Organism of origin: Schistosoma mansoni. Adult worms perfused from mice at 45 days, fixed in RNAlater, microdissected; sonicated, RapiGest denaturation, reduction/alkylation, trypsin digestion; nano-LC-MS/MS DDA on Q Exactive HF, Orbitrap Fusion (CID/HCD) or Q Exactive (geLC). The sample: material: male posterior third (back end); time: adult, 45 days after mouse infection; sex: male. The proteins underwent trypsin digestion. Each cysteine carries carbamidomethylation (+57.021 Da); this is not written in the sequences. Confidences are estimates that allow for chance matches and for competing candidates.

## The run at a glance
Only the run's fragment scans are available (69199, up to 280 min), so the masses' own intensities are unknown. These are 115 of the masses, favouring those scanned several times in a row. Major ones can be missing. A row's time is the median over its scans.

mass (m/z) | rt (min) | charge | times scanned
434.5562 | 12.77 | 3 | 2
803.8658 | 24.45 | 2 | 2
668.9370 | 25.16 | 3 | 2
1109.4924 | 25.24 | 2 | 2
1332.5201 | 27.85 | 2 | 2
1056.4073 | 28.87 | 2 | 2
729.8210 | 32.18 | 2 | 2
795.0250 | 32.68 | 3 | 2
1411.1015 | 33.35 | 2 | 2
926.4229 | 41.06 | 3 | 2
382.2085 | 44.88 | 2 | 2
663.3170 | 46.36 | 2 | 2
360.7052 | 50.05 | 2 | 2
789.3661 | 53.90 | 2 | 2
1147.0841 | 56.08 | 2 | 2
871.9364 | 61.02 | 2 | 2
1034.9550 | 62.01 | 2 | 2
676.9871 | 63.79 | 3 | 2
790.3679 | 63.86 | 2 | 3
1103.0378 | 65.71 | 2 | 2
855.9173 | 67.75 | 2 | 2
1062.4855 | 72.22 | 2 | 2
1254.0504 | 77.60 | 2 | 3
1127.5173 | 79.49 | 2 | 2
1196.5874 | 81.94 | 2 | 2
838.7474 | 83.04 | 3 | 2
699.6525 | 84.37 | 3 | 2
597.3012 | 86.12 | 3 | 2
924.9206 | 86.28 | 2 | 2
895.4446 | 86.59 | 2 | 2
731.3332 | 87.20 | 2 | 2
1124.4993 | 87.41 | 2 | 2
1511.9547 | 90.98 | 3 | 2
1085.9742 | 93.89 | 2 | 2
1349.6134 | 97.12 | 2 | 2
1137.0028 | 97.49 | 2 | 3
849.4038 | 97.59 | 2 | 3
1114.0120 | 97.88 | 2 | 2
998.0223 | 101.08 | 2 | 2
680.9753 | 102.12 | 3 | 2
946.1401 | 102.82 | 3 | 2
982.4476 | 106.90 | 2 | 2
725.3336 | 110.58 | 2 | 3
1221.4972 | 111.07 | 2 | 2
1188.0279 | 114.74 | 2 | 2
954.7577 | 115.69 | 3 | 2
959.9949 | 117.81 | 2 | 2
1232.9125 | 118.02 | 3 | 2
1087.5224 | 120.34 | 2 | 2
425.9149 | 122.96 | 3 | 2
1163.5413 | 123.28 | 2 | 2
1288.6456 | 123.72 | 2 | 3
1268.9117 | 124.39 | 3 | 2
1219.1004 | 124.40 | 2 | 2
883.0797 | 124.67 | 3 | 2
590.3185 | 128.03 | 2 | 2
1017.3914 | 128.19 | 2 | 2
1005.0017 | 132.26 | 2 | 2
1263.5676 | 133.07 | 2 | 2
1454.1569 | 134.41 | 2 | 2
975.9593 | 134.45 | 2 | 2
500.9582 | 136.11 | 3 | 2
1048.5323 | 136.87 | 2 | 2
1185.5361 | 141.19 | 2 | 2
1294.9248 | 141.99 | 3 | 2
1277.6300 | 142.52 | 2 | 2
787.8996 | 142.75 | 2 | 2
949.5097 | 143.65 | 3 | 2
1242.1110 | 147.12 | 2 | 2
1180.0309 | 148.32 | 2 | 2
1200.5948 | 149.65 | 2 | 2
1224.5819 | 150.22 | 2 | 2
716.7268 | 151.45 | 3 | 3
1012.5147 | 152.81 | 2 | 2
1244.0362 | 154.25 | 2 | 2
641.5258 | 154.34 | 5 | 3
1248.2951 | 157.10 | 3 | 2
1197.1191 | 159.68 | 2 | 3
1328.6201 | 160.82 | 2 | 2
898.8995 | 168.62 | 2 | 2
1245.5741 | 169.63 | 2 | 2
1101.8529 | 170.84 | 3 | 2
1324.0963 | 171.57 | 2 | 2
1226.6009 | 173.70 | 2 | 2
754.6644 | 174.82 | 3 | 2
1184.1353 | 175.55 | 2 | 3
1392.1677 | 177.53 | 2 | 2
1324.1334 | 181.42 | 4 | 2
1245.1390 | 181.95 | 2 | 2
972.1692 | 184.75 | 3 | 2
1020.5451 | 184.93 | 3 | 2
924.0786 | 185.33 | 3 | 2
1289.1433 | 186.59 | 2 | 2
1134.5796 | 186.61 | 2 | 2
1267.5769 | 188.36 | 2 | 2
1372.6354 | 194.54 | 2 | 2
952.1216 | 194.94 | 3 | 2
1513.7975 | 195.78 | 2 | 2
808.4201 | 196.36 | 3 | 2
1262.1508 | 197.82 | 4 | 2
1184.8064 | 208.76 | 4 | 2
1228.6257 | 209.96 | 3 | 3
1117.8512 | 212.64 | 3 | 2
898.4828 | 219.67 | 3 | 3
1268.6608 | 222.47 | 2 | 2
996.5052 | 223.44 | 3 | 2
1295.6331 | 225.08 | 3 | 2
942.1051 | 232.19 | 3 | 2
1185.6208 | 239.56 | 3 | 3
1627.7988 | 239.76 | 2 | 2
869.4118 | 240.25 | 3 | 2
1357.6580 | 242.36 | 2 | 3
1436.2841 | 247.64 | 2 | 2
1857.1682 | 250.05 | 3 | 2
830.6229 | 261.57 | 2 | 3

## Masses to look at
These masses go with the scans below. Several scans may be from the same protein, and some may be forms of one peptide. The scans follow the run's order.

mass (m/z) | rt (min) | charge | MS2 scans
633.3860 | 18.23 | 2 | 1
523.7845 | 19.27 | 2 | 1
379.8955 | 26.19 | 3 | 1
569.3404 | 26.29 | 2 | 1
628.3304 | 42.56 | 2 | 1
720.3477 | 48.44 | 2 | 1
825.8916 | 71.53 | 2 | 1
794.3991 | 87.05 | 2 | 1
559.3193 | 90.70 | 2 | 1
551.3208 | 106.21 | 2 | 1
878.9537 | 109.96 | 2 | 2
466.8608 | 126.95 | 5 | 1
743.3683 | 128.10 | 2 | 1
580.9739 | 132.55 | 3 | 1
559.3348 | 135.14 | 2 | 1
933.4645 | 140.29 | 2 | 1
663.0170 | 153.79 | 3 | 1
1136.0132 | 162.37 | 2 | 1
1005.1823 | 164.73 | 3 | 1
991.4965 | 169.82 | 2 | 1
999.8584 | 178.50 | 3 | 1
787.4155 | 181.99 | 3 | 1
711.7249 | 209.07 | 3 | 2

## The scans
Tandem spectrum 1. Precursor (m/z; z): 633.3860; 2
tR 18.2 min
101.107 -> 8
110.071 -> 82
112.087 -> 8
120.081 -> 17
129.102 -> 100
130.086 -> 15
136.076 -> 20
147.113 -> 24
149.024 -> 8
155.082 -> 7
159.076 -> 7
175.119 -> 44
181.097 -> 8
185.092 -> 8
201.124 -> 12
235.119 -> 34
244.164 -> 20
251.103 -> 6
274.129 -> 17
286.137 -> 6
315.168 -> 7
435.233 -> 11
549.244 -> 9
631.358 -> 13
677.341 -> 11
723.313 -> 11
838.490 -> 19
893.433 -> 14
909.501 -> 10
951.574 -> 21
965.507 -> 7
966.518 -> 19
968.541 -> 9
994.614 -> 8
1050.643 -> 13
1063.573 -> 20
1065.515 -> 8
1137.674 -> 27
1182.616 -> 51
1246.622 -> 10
Ion assignments: a1 (101.107), imm. R-NH3 (112.087), y1-H2O (129.102), y1-NH3 (130.086), y1 (147.113), y2 (244.164), y7 (838.490), y8 (951.574), y9 (1050.643), y10 (1137.674)
Possible identities:
- KSVINNRPLPK	0.99
Source protein: Tegumental antigen (SmTAL5, I4EC24)

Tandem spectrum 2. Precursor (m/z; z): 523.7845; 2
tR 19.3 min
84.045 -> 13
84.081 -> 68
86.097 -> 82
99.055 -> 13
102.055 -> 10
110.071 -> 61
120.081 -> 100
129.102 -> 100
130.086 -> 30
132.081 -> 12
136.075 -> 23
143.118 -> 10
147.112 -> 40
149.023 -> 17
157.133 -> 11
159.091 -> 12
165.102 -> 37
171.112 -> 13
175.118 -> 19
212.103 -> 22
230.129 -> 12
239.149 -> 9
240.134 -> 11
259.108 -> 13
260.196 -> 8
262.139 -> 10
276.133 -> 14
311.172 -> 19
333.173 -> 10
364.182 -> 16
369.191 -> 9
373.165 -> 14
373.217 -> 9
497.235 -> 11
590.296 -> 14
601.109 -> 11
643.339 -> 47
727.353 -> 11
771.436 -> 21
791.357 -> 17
Ion assignments: imm. Q-NH3 (84.045), imm. K-NH3 (84.081), imm. F (120.081), y1-H2O (129.102), y1-NH3 (130.086), y1 (147.112), b2-NH3 (259.108), y2 (262.139), b2 (276.133), int(PNV) (311.172), y3 (333.173), int(PNVAD) (497.235), y6 (643.339), y7 (771.436)
Possible identities:
- FQKPNVADK	0.99
Source protein: Rhodanese domain-containing protein (G4VPN9)

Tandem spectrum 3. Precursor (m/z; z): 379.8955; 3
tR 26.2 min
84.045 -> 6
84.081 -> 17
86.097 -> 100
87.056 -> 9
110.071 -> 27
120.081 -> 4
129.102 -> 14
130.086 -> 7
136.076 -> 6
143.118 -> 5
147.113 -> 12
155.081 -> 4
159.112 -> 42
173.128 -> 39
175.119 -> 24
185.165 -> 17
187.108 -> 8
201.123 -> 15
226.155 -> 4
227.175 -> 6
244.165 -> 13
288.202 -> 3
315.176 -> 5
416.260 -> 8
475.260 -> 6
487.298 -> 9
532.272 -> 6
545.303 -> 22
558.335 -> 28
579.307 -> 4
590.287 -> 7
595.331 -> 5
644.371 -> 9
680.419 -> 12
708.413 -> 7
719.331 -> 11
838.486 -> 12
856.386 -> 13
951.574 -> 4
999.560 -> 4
Compared with scan 1, this peptide measures about 128.09 Da lighter. Shared peaks include scan 1's y1, y2, y7 and y8.
Ion assignments: imm. K-NH3 (84.081), imm. L/I (86.097), imm. N (87.056), y1-H2O (129.102), y1-NH3 (130.086), y1 (147.113), a2 (159.112), b2 (187.108), y2-H2O (226.155), y2 (244.165), y7 (838.486), y8 (951.574)
Possible identities:
- SVINNRPLPK	0.90
Source protein: Tegumental antigen (SmTAL5, I4EC24)

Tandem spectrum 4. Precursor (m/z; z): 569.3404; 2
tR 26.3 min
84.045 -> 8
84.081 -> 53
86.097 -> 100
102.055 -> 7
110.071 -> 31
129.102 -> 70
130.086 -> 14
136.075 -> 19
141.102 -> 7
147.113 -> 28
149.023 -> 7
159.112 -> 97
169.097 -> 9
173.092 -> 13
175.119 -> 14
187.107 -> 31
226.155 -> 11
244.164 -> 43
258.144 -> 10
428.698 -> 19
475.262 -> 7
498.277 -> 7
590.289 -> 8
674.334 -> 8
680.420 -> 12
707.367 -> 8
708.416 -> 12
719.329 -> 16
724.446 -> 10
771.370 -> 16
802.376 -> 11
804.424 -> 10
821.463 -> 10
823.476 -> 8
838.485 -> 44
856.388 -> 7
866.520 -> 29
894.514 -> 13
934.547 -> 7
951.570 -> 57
The same neutral mass as scan 3, at another charge and at about the same time. Shared peaks include scan 3's b2, y1, y2, y7 and y8.
Ion assignments: imm. K-NH3 (84.081), imm. L/I (86.097), y1-H2O (129.102), y1-NH3 (130.086), y1 (147.113), a2 (159.112), b2-H2O (169.097), b2 (187.107), y2-H2O (226.155), y2 (244.164), int(INNR) (498.277), y6 (724.446), y7-NH3 (821.463), y7 (838.485), a8 (866.520), b8 (894.514), y8-NH3 (934.547), y8 (951.570)
Possible identities:
- SVINNRPLPK	0.99
Source protein: Tegumental antigen (SmTAL5, I4EC24)
Probably co-isolated: LGIHEDSVNR (2+, m/z 570.29): y1 (175.119), y4 (475.262), y5 (590.289), y6 (719.329), y7 (856.388)

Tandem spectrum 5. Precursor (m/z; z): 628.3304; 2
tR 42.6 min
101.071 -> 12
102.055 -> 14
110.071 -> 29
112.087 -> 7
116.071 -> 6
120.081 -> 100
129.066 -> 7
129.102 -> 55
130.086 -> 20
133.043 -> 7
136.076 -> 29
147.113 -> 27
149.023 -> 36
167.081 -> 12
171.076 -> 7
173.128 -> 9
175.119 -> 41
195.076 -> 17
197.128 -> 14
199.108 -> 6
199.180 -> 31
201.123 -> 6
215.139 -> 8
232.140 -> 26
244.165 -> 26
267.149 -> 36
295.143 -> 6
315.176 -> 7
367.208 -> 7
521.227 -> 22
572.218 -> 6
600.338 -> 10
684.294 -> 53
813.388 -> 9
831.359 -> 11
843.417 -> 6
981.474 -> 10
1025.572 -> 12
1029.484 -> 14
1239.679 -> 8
Ion assignments: imm. E (102.055), y1-H2O (129.102), y1-NH3 (130.086), y1 (147.113), a2 (199.180), y2 (244.165), y6 (600.338), y9 (843.417), y11 (1029.484)
Possible identities:
- LIGEGAN[+0.9840]GPTTPK	0.85
- other	0.15
Source protein: Glutamate dehydrogenase (G4LYZ1)

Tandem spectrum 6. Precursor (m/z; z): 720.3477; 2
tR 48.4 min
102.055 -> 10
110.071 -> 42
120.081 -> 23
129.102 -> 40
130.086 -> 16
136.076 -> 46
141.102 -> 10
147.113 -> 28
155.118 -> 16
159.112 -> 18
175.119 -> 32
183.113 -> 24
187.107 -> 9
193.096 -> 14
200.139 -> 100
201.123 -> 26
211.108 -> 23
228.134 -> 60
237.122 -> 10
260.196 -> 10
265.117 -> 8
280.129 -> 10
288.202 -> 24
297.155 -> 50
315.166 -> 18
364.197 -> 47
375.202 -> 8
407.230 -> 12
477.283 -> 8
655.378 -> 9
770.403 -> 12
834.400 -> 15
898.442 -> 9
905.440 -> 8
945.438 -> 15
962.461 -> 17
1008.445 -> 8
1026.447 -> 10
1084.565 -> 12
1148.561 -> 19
Ion assignments: y1-H2O (129.102), y1-NH3 (130.086), y1 (147.113), a2 (200.139), b2-NH3 (211.108), b2 (228.134), y2 (260.196), b3-H2O (297.155), b3 (315.166), y3 (407.230), y7-CH4SO (834.400), y8-CH4SO (962.461), y8-H2O (1008.445), y8 (1026.447), y10-CH4SO (1148.561)
Possible identities:
- NLSVQDM[+15.9949]TQM[+15.9949]IK	0.99
Source protein: Tegumental antigen (SmTAL5, I4EC24)

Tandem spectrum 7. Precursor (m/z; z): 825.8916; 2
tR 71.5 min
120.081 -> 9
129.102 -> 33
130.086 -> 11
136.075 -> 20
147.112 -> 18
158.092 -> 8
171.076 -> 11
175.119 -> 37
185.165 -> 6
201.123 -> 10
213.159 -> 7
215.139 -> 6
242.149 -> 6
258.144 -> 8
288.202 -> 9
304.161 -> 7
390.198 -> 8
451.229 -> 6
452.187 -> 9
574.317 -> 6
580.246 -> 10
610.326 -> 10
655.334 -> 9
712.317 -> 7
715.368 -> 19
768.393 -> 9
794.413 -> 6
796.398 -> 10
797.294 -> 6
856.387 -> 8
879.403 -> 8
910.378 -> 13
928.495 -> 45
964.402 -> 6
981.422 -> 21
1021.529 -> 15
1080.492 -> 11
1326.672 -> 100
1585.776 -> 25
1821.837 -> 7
Ion assignments: none made
Possible identities: unassigned

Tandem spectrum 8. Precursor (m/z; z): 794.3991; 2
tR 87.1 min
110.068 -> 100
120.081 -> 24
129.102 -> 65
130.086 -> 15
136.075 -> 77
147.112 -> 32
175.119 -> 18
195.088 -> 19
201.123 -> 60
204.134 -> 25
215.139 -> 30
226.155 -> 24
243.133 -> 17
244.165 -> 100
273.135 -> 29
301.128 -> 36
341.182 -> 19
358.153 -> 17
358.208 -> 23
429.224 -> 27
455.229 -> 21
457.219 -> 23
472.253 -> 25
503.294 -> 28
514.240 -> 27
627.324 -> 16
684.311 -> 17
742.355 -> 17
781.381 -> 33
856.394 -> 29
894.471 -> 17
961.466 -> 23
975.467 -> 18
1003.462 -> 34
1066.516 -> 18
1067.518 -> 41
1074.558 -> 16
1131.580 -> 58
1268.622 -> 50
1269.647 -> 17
Ion assignments: imm. F (120.081), a2 (129.102), y1-NH3 (130.086), imm. Y (136.075), y1 (147.112), int(HG) (195.088), y2-H2O (226.155), y2 (244.165), int(YH-CO) (273.135), int(YH) (301.128), y3-NH3 (341.182), int(YHG) (358.153), y3 (358.208), a4 (429.224), y4-NH3 (455.229), b4 (457.219), y4 (472.253), b5 (514.240), b6 (627.324), b7 (742.355), b8 (856.394), y8 (961.466), a9 (975.467), b9 (1003.462), y9 (1074.558), y10 (1131.580)
Possible identities:
- GVYHGIDNFLNNPK	0.99
Source protein: Glutamate dehydrogenase (G4LYZ1)

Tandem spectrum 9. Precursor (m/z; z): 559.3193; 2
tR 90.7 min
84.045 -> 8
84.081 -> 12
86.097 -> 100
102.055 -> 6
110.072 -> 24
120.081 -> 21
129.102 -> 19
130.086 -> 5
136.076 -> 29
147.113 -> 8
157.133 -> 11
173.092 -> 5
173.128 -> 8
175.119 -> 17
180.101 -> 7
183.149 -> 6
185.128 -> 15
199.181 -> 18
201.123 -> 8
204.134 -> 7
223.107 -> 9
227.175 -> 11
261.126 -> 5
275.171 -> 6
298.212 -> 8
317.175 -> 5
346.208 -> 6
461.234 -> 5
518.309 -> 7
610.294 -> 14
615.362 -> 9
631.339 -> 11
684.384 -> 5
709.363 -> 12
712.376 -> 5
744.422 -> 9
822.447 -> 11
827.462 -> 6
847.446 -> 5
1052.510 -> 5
Ion assignments: imm. K-NH3 (84.081), imm. L/I (86.097), y1-H2O (129.102), y1-NH3 (130.086), y1 (147.113), a2 (199.181), y2 (204.134), b2 (227.175), y3 (275.171), y4 (346.208), y5 (461.234), y7 (631.339), y8 (744.422), y9-CH4SO (827.462)
Possible identities:
- ILM[+15.9949]IGLDAAGK	0.70
- ILM[+15.9949]LGLDAAGK	0.30
The sequence fits with Ile and with Leu.
Source protein: ADP-ribosylation factor (G4VDJ6)

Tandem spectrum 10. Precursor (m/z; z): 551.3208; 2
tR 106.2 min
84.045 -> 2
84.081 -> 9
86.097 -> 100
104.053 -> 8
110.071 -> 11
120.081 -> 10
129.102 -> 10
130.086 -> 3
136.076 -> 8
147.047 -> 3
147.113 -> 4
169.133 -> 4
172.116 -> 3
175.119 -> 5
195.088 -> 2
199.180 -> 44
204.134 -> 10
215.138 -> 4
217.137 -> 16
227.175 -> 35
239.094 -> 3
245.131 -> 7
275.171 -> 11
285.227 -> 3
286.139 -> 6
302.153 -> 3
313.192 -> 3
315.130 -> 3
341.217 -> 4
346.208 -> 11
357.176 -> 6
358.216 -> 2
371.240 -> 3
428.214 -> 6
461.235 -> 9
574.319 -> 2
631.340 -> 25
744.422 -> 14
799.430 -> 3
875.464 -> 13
Ion assignments: imm. K-NH3 (84.081), imm. L/I (86.097), imm. M (104.053), y1-H2O (129.102), y1-NH3 (130.086), y1 (147.113), a2 (199.180), y2 (204.134), int(LM-CO) (217.137), b2 (227.175), int(LM) (245.131), y3 (275.171), int(GLD) (286.139), int(MIG) (302.153), int(DAAG) (315.130), y4 (346.208), int(GLDA) (357.176), b3 (358.216), y5 (461.235), y6 (574.319), y7 (631.340), y8 (744.422), y9 (875.464)
Possible identities:
- ILMIGLDAAGK	0.70
- ILMLGLDAAGK	0.30
The sequence fits with Ile and with Leu.
Source protein: ADP-ribosylation factor (G4VDJ6)

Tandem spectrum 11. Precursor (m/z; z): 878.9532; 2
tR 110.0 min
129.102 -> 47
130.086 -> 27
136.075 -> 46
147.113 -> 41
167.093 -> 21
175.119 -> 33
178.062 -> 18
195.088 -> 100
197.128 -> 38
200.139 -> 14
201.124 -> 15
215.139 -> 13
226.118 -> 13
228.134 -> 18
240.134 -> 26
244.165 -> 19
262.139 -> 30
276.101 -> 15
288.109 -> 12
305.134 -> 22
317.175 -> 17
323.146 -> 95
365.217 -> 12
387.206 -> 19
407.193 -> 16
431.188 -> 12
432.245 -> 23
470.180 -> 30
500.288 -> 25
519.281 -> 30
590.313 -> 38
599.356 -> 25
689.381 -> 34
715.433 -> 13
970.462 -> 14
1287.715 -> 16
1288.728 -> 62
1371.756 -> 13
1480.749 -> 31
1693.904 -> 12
Ion assignments: y1-H2O (129.102), y1-NH3 (130.086), y1 (147.113), a2 (167.093), b2 (195.088), int(PAA) (240.134), y2 (262.139), int(QM[+15.9949]) (276.101), b3-H2O (305.134), b3 (323.146), y4 (432.245), b4 (470.180), int(PAAFL) (500.288), y5 (519.281), y6 (590.313), int(PAAFLV) (599.356), y7 (689.381)
Possible identities:
- GHQM[+15.9949]PAAFLVVASGLDK	0.99
Source protein: Leucine aminopeptidase (M17 family) (A0A3Q0KDV4)

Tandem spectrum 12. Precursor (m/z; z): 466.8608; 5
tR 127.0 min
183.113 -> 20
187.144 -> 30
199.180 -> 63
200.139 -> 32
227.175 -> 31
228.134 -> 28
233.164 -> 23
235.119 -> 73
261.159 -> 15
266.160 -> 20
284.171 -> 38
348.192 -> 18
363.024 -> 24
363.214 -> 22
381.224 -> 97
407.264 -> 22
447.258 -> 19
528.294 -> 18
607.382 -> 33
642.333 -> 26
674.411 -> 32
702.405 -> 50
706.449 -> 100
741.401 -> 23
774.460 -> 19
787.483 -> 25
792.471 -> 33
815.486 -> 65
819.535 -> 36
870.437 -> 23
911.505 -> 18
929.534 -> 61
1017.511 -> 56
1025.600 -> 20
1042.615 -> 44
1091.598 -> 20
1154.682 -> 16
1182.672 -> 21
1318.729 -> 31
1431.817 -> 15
Ion assignments: y2-H2O (266.160), y2 (284.171), y3-H2O (363.214), y3 (381.224), y4 (528.294), y5 (642.333), y6 (741.401), y7 (870.437), y8 (1017.511), b11-H2O (1182.672)
Possible identities:
- GTLNIIRPPTHIFEVNFPHK	0.90
Source protein: Glutamate dehydrogenase (G4LYZ1)

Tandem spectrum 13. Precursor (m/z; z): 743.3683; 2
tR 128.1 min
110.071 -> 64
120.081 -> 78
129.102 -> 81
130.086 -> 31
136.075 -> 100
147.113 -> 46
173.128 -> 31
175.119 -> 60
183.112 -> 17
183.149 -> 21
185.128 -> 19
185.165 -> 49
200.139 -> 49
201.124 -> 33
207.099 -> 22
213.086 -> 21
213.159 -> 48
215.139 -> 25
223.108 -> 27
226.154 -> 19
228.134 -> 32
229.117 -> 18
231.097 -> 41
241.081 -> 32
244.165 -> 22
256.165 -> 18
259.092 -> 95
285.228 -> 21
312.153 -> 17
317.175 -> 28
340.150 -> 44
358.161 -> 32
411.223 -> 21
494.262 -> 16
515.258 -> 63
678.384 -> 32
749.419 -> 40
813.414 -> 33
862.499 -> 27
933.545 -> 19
Ion assignments: y1-H2O (129.102), y1-NH3 (130.086), imm. Y (136.075), y1 (147.113), a2 (231.097), b2-H2O (241.081), int(ALA) (256.165), b2 (259.092), b3-H2O (340.150), b3 (358.161), y3 (411.223), y4-CH4SO (494.262), y6-CH4SO (678.384), y7-CH4SO (749.419), y7 (813.414), y8-CH4SO (862.499), y9-CH4SO (933.545)
Possible identities:
- EEVMALAALM[+15.9949]TYK	0.85
- other	0.15
Source protein: Glutamate dehydrogenase (G4LYZ1)

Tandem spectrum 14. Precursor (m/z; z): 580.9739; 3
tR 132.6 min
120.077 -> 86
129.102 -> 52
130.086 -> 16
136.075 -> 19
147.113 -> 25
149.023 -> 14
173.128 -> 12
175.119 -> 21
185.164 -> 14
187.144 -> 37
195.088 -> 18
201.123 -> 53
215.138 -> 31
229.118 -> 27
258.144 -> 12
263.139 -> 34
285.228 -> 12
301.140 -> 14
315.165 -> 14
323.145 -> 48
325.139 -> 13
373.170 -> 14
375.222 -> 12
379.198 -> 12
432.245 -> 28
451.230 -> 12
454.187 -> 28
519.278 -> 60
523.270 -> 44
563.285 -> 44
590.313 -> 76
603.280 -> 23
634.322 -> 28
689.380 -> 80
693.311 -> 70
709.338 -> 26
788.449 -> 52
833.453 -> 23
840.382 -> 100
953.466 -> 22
Compared with scan 11, the neutral mass is about 15.99 Da lighter. Recurring here: that scan's b2, b3, y1, y4, y5, y6 and y7. Shifted by that mass: scan 11's b4 to 454.187.
Ion assignments: y1-H2O (129.102), y1-NH3 (130.086), y1 (147.113), b2 (195.088), int(LD-CO) (201.123), int(LD) (229.118), int(VAS) (258.144), int(VASG) (315.165), b3 (323.145), int(SGLD) (373.170), y3 (375.222), y4 (432.245), b4 (454.187), y5 (519.278), y6 (590.313), y7 (689.380), b7 (693.311), y8 (788.449), b8 (840.382), b9 (953.466)
Possible identities:
- GHQMPAAFLVVASGLDK	0.99
Source protein: Leucine aminopeptidase (M17 family) (A0A3Q0KDV4)

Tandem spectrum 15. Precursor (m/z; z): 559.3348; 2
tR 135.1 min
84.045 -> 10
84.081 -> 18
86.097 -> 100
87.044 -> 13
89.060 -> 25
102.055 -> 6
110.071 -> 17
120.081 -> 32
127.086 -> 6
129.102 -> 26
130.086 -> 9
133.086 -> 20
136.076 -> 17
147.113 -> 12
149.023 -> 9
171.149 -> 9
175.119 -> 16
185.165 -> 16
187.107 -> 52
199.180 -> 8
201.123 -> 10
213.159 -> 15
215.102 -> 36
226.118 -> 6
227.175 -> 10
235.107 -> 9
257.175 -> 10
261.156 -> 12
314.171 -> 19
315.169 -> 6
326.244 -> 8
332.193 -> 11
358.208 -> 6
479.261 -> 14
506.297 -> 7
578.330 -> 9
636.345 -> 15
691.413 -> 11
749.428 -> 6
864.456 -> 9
Ion assignments: imm. K-NH3 (84.081), imm. L/I (86.097), imm. F (120.081), y1-H2O (129.102), y1-NH3 (130.086), y1 (147.113), int(VI-CO) (185.165), a2 (187.107), int(IL-CO) (199.180), int(VI) (213.159), b2 (215.102), int(IL) (227.175), y2 (261.156), b3 (314.171), y3-NH3 (315.169), int(VIL) (326.244), y3 (332.193), y4 (479.261), y5 (578.330), y6 (691.413)
Possible identities:
- DVVILVFANK	0.99
Source protein: ADP-ribosylation factor (G4VDJ6)

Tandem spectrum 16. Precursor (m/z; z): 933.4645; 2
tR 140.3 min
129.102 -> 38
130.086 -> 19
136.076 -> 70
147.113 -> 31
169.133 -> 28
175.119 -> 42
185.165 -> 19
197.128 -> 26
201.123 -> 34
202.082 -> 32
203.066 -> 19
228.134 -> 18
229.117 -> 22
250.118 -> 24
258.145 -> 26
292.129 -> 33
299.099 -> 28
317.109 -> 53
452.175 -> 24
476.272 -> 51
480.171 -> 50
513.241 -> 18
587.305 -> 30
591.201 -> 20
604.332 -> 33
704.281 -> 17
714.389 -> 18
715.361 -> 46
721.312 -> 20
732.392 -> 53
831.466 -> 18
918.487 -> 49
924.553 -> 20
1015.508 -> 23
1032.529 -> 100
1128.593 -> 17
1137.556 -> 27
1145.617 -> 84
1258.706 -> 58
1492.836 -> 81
Ion assignments: y1-H2O (129.102), y1-NH3 (130.086), imm. Y (136.076), y1 (147.113), int(SL) (201.123), int(SN) (202.082), b2 (203.066), int(LN) (228.134), y2-H2O (258.145), int(YQ) (292.129), b3-H2O (299.099), b3 (317.109), a4 (452.175), y4 (476.272), b4 (480.171), y5-NH3 (587.305), b5-NH3 (591.201), y5 (604.332), b6-NH3 (704.281), y6-H2O (714.389), y6-NH3 (715.361), b6 (721.312), y6 (732.392), y7 (831.466), y8 (918.487), y9-NH3 (1015.508), y9 (1032.529), y10-NH3 (1128.593), y10 (1145.617), y11 (1258.706)
Possible identities:
- DSNYQLLNSVQQSLEK	0.99
Source protein: Glutamate dehydrogenase (G4LYZ1)

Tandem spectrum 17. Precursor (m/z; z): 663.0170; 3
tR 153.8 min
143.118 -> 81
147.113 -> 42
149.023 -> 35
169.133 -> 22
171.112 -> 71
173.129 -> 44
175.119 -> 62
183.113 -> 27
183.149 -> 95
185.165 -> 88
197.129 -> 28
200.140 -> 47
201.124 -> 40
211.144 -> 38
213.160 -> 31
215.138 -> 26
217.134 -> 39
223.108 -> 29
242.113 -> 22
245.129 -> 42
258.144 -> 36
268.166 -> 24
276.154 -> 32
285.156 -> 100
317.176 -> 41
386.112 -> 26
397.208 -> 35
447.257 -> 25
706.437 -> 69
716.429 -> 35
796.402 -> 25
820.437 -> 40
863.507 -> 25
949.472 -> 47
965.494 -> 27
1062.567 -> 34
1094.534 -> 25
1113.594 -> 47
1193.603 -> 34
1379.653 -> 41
Ion assignments: a2 (143.118), y1 (147.113), b2 (171.112), y2-H2O (258.144), int(PLG) (268.166), y2 (276.154), b3 (285.156), int(PLGE) (397.208), y8 (965.494), y9 (1094.534), y10 (1193.603), y12 (1379.653)
Possible identities:
- AVNIPLGEVEDAFKLDEK	0.90
Source protein: Rhodanese domain-containing protein (G4VPN9)

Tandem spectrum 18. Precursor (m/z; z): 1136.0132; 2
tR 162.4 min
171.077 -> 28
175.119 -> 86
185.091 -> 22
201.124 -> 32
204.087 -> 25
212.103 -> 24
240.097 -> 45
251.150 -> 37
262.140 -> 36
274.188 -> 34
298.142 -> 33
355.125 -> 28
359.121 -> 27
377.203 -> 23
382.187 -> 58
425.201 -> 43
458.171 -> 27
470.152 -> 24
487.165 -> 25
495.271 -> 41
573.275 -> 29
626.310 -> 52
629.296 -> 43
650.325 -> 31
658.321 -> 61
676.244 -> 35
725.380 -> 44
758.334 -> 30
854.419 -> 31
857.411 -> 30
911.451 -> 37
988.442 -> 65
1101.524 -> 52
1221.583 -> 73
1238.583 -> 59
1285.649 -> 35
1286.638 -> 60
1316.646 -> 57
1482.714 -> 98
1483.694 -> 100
Ion assignments: b2-H2O (171.077), y2 (262.140), int(QDD) (359.121), int(PFH) (382.187), y3 (425.201), int(IPFH) (495.271), int(PFHLM) (626.310), y5 (629.296), b6 (676.244), int(PFHLMV) (725.380), y6 (758.334), y7 (857.411), y8 (988.442), y9 (1101.524), y10-NH3 (1221.583), y10 (1238.583), y12 (1482.714)
Possible identities:
- STEQDDIPFHLMVEGFYDK	0.99
Source protein: Glutamate dehydrogenase (G4LYZ1)

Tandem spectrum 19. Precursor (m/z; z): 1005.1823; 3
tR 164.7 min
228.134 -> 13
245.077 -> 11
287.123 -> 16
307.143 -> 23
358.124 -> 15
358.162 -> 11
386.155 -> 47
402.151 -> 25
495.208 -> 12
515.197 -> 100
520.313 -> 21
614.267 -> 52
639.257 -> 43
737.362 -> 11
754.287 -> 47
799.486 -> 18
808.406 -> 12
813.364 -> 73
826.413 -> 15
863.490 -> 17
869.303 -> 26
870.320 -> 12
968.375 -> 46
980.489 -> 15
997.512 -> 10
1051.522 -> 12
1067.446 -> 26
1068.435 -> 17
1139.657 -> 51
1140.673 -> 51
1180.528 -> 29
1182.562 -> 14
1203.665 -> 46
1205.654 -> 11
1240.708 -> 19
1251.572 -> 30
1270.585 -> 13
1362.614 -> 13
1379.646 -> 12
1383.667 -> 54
Ion assignments: y7-CH4SO (799.486), b7-H2O (808.406), b7 (826.413), y7 (863.490), y11-CH4SO (1139.657), y11 (1203.665), y12-CH4SO (1240.708), b14 (1383.667)
Possible identities:
- IPYTHVDVAGSAGDINVTPTAAPLLM[+15.9949]FAR	0.60
- other	0.40
Source protein: Leucine aminopeptidase (M17 family) (A0A3Q0KDV4), if the peptide is right

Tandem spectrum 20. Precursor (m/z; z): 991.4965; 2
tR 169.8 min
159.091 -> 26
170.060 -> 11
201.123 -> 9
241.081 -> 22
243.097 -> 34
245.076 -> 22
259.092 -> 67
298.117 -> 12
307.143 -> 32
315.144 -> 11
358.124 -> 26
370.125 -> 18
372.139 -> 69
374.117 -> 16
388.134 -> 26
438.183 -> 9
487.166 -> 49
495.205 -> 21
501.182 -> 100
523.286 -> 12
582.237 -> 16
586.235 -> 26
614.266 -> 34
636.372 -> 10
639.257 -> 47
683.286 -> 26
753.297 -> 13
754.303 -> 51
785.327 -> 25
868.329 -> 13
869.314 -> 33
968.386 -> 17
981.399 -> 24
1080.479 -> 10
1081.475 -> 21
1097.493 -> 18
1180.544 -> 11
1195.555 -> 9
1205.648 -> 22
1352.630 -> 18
Ion assignments: imm. W (159.091), b2-NH3 (298.117), b2 (315.144), y4 (523.286), y5 (636.372), y11 (1205.648)
Possible identities:
- WQSLFDPTNSGIITFQK	0.90
Source protein: Tegumental antigen (SmTAL5, I4EC24)

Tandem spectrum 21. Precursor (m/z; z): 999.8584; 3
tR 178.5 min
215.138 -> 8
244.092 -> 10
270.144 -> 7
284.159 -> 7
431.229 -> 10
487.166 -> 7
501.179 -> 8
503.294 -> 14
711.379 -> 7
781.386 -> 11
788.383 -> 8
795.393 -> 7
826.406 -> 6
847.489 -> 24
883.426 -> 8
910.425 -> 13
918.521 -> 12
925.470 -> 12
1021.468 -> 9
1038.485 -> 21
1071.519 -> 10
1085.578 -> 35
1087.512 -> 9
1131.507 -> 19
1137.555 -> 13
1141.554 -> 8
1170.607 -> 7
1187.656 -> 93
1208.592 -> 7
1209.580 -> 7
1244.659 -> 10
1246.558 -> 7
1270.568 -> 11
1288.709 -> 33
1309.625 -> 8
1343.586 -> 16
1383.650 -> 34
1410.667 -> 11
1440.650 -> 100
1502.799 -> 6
Ion assignments: int(AGD) (244.092), int(PTA) (270.144), b6 (711.379), b7 (826.406), y7 (847.489), y8 (918.521), b8 (925.470), y11 (1187.656), y12 (1288.709), b14 (1383.650)
Possible identities:
- IPYTHVDVAGSAGDINVTPTAAPLLMFAR	0.90
Source protein: Leucine aminopeptidase (M17 family) (A0A3Q0KDV4)

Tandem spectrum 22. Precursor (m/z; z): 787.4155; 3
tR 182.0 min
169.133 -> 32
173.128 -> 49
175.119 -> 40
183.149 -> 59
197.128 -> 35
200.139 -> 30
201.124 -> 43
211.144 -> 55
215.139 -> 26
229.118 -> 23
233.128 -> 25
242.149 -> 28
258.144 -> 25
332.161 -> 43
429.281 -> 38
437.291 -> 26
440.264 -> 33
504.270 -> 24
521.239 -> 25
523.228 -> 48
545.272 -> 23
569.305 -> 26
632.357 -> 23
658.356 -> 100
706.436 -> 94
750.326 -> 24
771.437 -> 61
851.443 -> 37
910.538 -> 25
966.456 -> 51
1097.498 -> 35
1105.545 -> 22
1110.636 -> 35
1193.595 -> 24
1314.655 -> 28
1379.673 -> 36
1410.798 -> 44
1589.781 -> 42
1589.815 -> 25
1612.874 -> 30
Against scan 17, the neutral mass is about 373.20 Da heavier. The peaks in common include scan 17's y10 and y12. Shifted by that mass: scan 17's b3 to 658.356 (b6 here).
Ion assignments: a2 (183.149), b2 (211.144), y2-H2O (258.144), int(PYA) (332.161), y4 (504.270), int(PYAVN) (545.272), y5 (632.357), b6 (658.356), b7 (771.437), y10 (1193.595), y12 (1379.673), y14 (1589.815)
Possible identities:
- IPYAVNIPLGEVEDAFKLDEK	0.90
Source protein: Rhodanese domain-containing protein (G4VPN9)

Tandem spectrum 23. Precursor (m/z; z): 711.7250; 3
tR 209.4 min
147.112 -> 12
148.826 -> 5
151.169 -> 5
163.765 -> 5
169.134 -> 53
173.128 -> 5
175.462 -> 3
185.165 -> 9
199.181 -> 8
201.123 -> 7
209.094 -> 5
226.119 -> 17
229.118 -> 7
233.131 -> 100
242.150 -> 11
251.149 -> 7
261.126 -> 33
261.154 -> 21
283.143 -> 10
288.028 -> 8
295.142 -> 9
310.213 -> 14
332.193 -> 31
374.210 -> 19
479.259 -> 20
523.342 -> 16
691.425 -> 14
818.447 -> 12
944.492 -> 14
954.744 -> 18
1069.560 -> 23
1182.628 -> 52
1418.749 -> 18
Compared with scan 15, this peptide measures about 1015.50 Da heavier. Recurring here: scan 15's y1, y2, y3 and y4.
Ion assignments: y1 (147.112), a2 (233.131), b2 (261.126), y2 (261.154), b3-CH4SO (310.213), y3 (332.193), b3 (374.210), y4 (479.259)
Possible identities:
- M[+15.9949]LLEDELRDVVILVFANK	0.90
Source protein: ADP-ribosylation factor (G4VDJ6)

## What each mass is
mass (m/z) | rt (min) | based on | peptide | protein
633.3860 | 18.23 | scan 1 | KSVINNRPLPK | SmTAL5
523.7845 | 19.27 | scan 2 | FQKPNVADK | Rhodanese domain-containing protein (G4VPN9)
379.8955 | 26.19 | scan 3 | SVINNRPLPK | SmTAL5
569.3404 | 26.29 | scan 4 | SVINNRPLPK | SmTAL5
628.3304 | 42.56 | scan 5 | LIGEGAN[+0.9840]GPTTPK | Glutamate dehydrogenase (G4LYZ1)
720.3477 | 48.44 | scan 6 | NLSVQDM[+15.9949]TQM[+15.9949]IK | SmTAL5
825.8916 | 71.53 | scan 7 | unknown | -
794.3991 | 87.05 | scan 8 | GVYHGIDNFLNNPK | Glutamate dehydrogenase (G4LYZ1)
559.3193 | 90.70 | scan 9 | ILM[+15.9949]IGLDAAGK (I or L uncertain) | ADP-ribosylation factor (G4VDJ6)
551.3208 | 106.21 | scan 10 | ILMIGLDAAGK (I or L uncertain) | ADP-ribosylation factor (G4VDJ6)
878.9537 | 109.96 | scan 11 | GHQM[+15.9949]PAAFLVVASGLDK | Leucine aminopeptidase (M17 family) (A0A3Q0KDV4)
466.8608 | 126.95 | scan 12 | GTLNIIRPPTHIFEVNFPHK | Glutamate dehydrogenase (G4LYZ1)
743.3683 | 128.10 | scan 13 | EEVMALAALM[+15.9949]TYK | Glutamate dehydrogenase (G4LYZ1)
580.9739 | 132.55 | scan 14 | GHQMPAAFLVVASGLDK | Leucine aminopeptidase (M17 family) (A0A3Q0KDV4)
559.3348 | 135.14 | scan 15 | DVVILVFANK | ADP-ribosylation factor (G4VDJ6)
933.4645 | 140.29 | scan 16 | DSNYQLLNSVQQSLEK | Glutamate dehydrogenase (G4LYZ1)
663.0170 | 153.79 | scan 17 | AVNIPLGEVEDAFKLDEK | Rhodanese domain-containing protein (G4VPN9)
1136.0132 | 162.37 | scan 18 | STEQDDIPFHLMVEGFYDK | Glutamate dehydrogenase (G4LYZ1)
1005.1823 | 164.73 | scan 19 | IPYTHVDVAGSAGDINVTPTAAPLLM[+15.9949]FAR (uncertain) | Leucine aminopeptidase (M17 family) (A0A3Q0KDV4), if the peptide is right
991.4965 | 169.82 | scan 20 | WQSLFDPTNSGIITFQK | SmTAL5
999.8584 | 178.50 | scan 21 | IPYTHVDVAGSAGDINVTPTAAPLLMFAR | Leucine aminopeptidase (M17 family) (A0A3Q0KDV4)
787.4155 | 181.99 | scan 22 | IPYAVNIPLGEVEDAFKLDEK | Rhodanese domain-containing protein (G4VPN9)
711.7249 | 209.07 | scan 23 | M[+15.9949]LLEDELRDVVILVFANK | ADP-ribosylation factor (G4VDJ6)

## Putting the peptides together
- Scans 1, 3, 4, 6 and 20: 4 peptides of Tegumental antigen (SmTAL5, I4EC24). These scans cover residues 41-57, 74-84 and 112-123 of its 172 residues.
- Scans 2, 17 and 22: 3 peptides of Rhodanese domain-containing protein (G4VPN9). These scans cover residues 80-100 and 108-116 of its 160 residues.
- Scans 5, 8, 12, 13, 16 and 18: 6 peptides of Glutamate dehydrogenase (G4LYZ1). These scans cover residues 33-51, 79-98, 134-146, 250-263, 376-388 and 437-452 of its 473 residues.
- Scans 9, 10, 15 and 23: 3 peptides of ADP-ribosylation factor (G4VDJ6). These scans cover residues 20-30 and 110-127 of its 181 residues.
- Scans 11, 14 and 21: 2 peptides of Leucine aminopeptidase (M17 family) (A0A3Q0KDV4). These scans cover residues 460-476 and 485-513 of its 523 residues. Scan 19 may belong here too.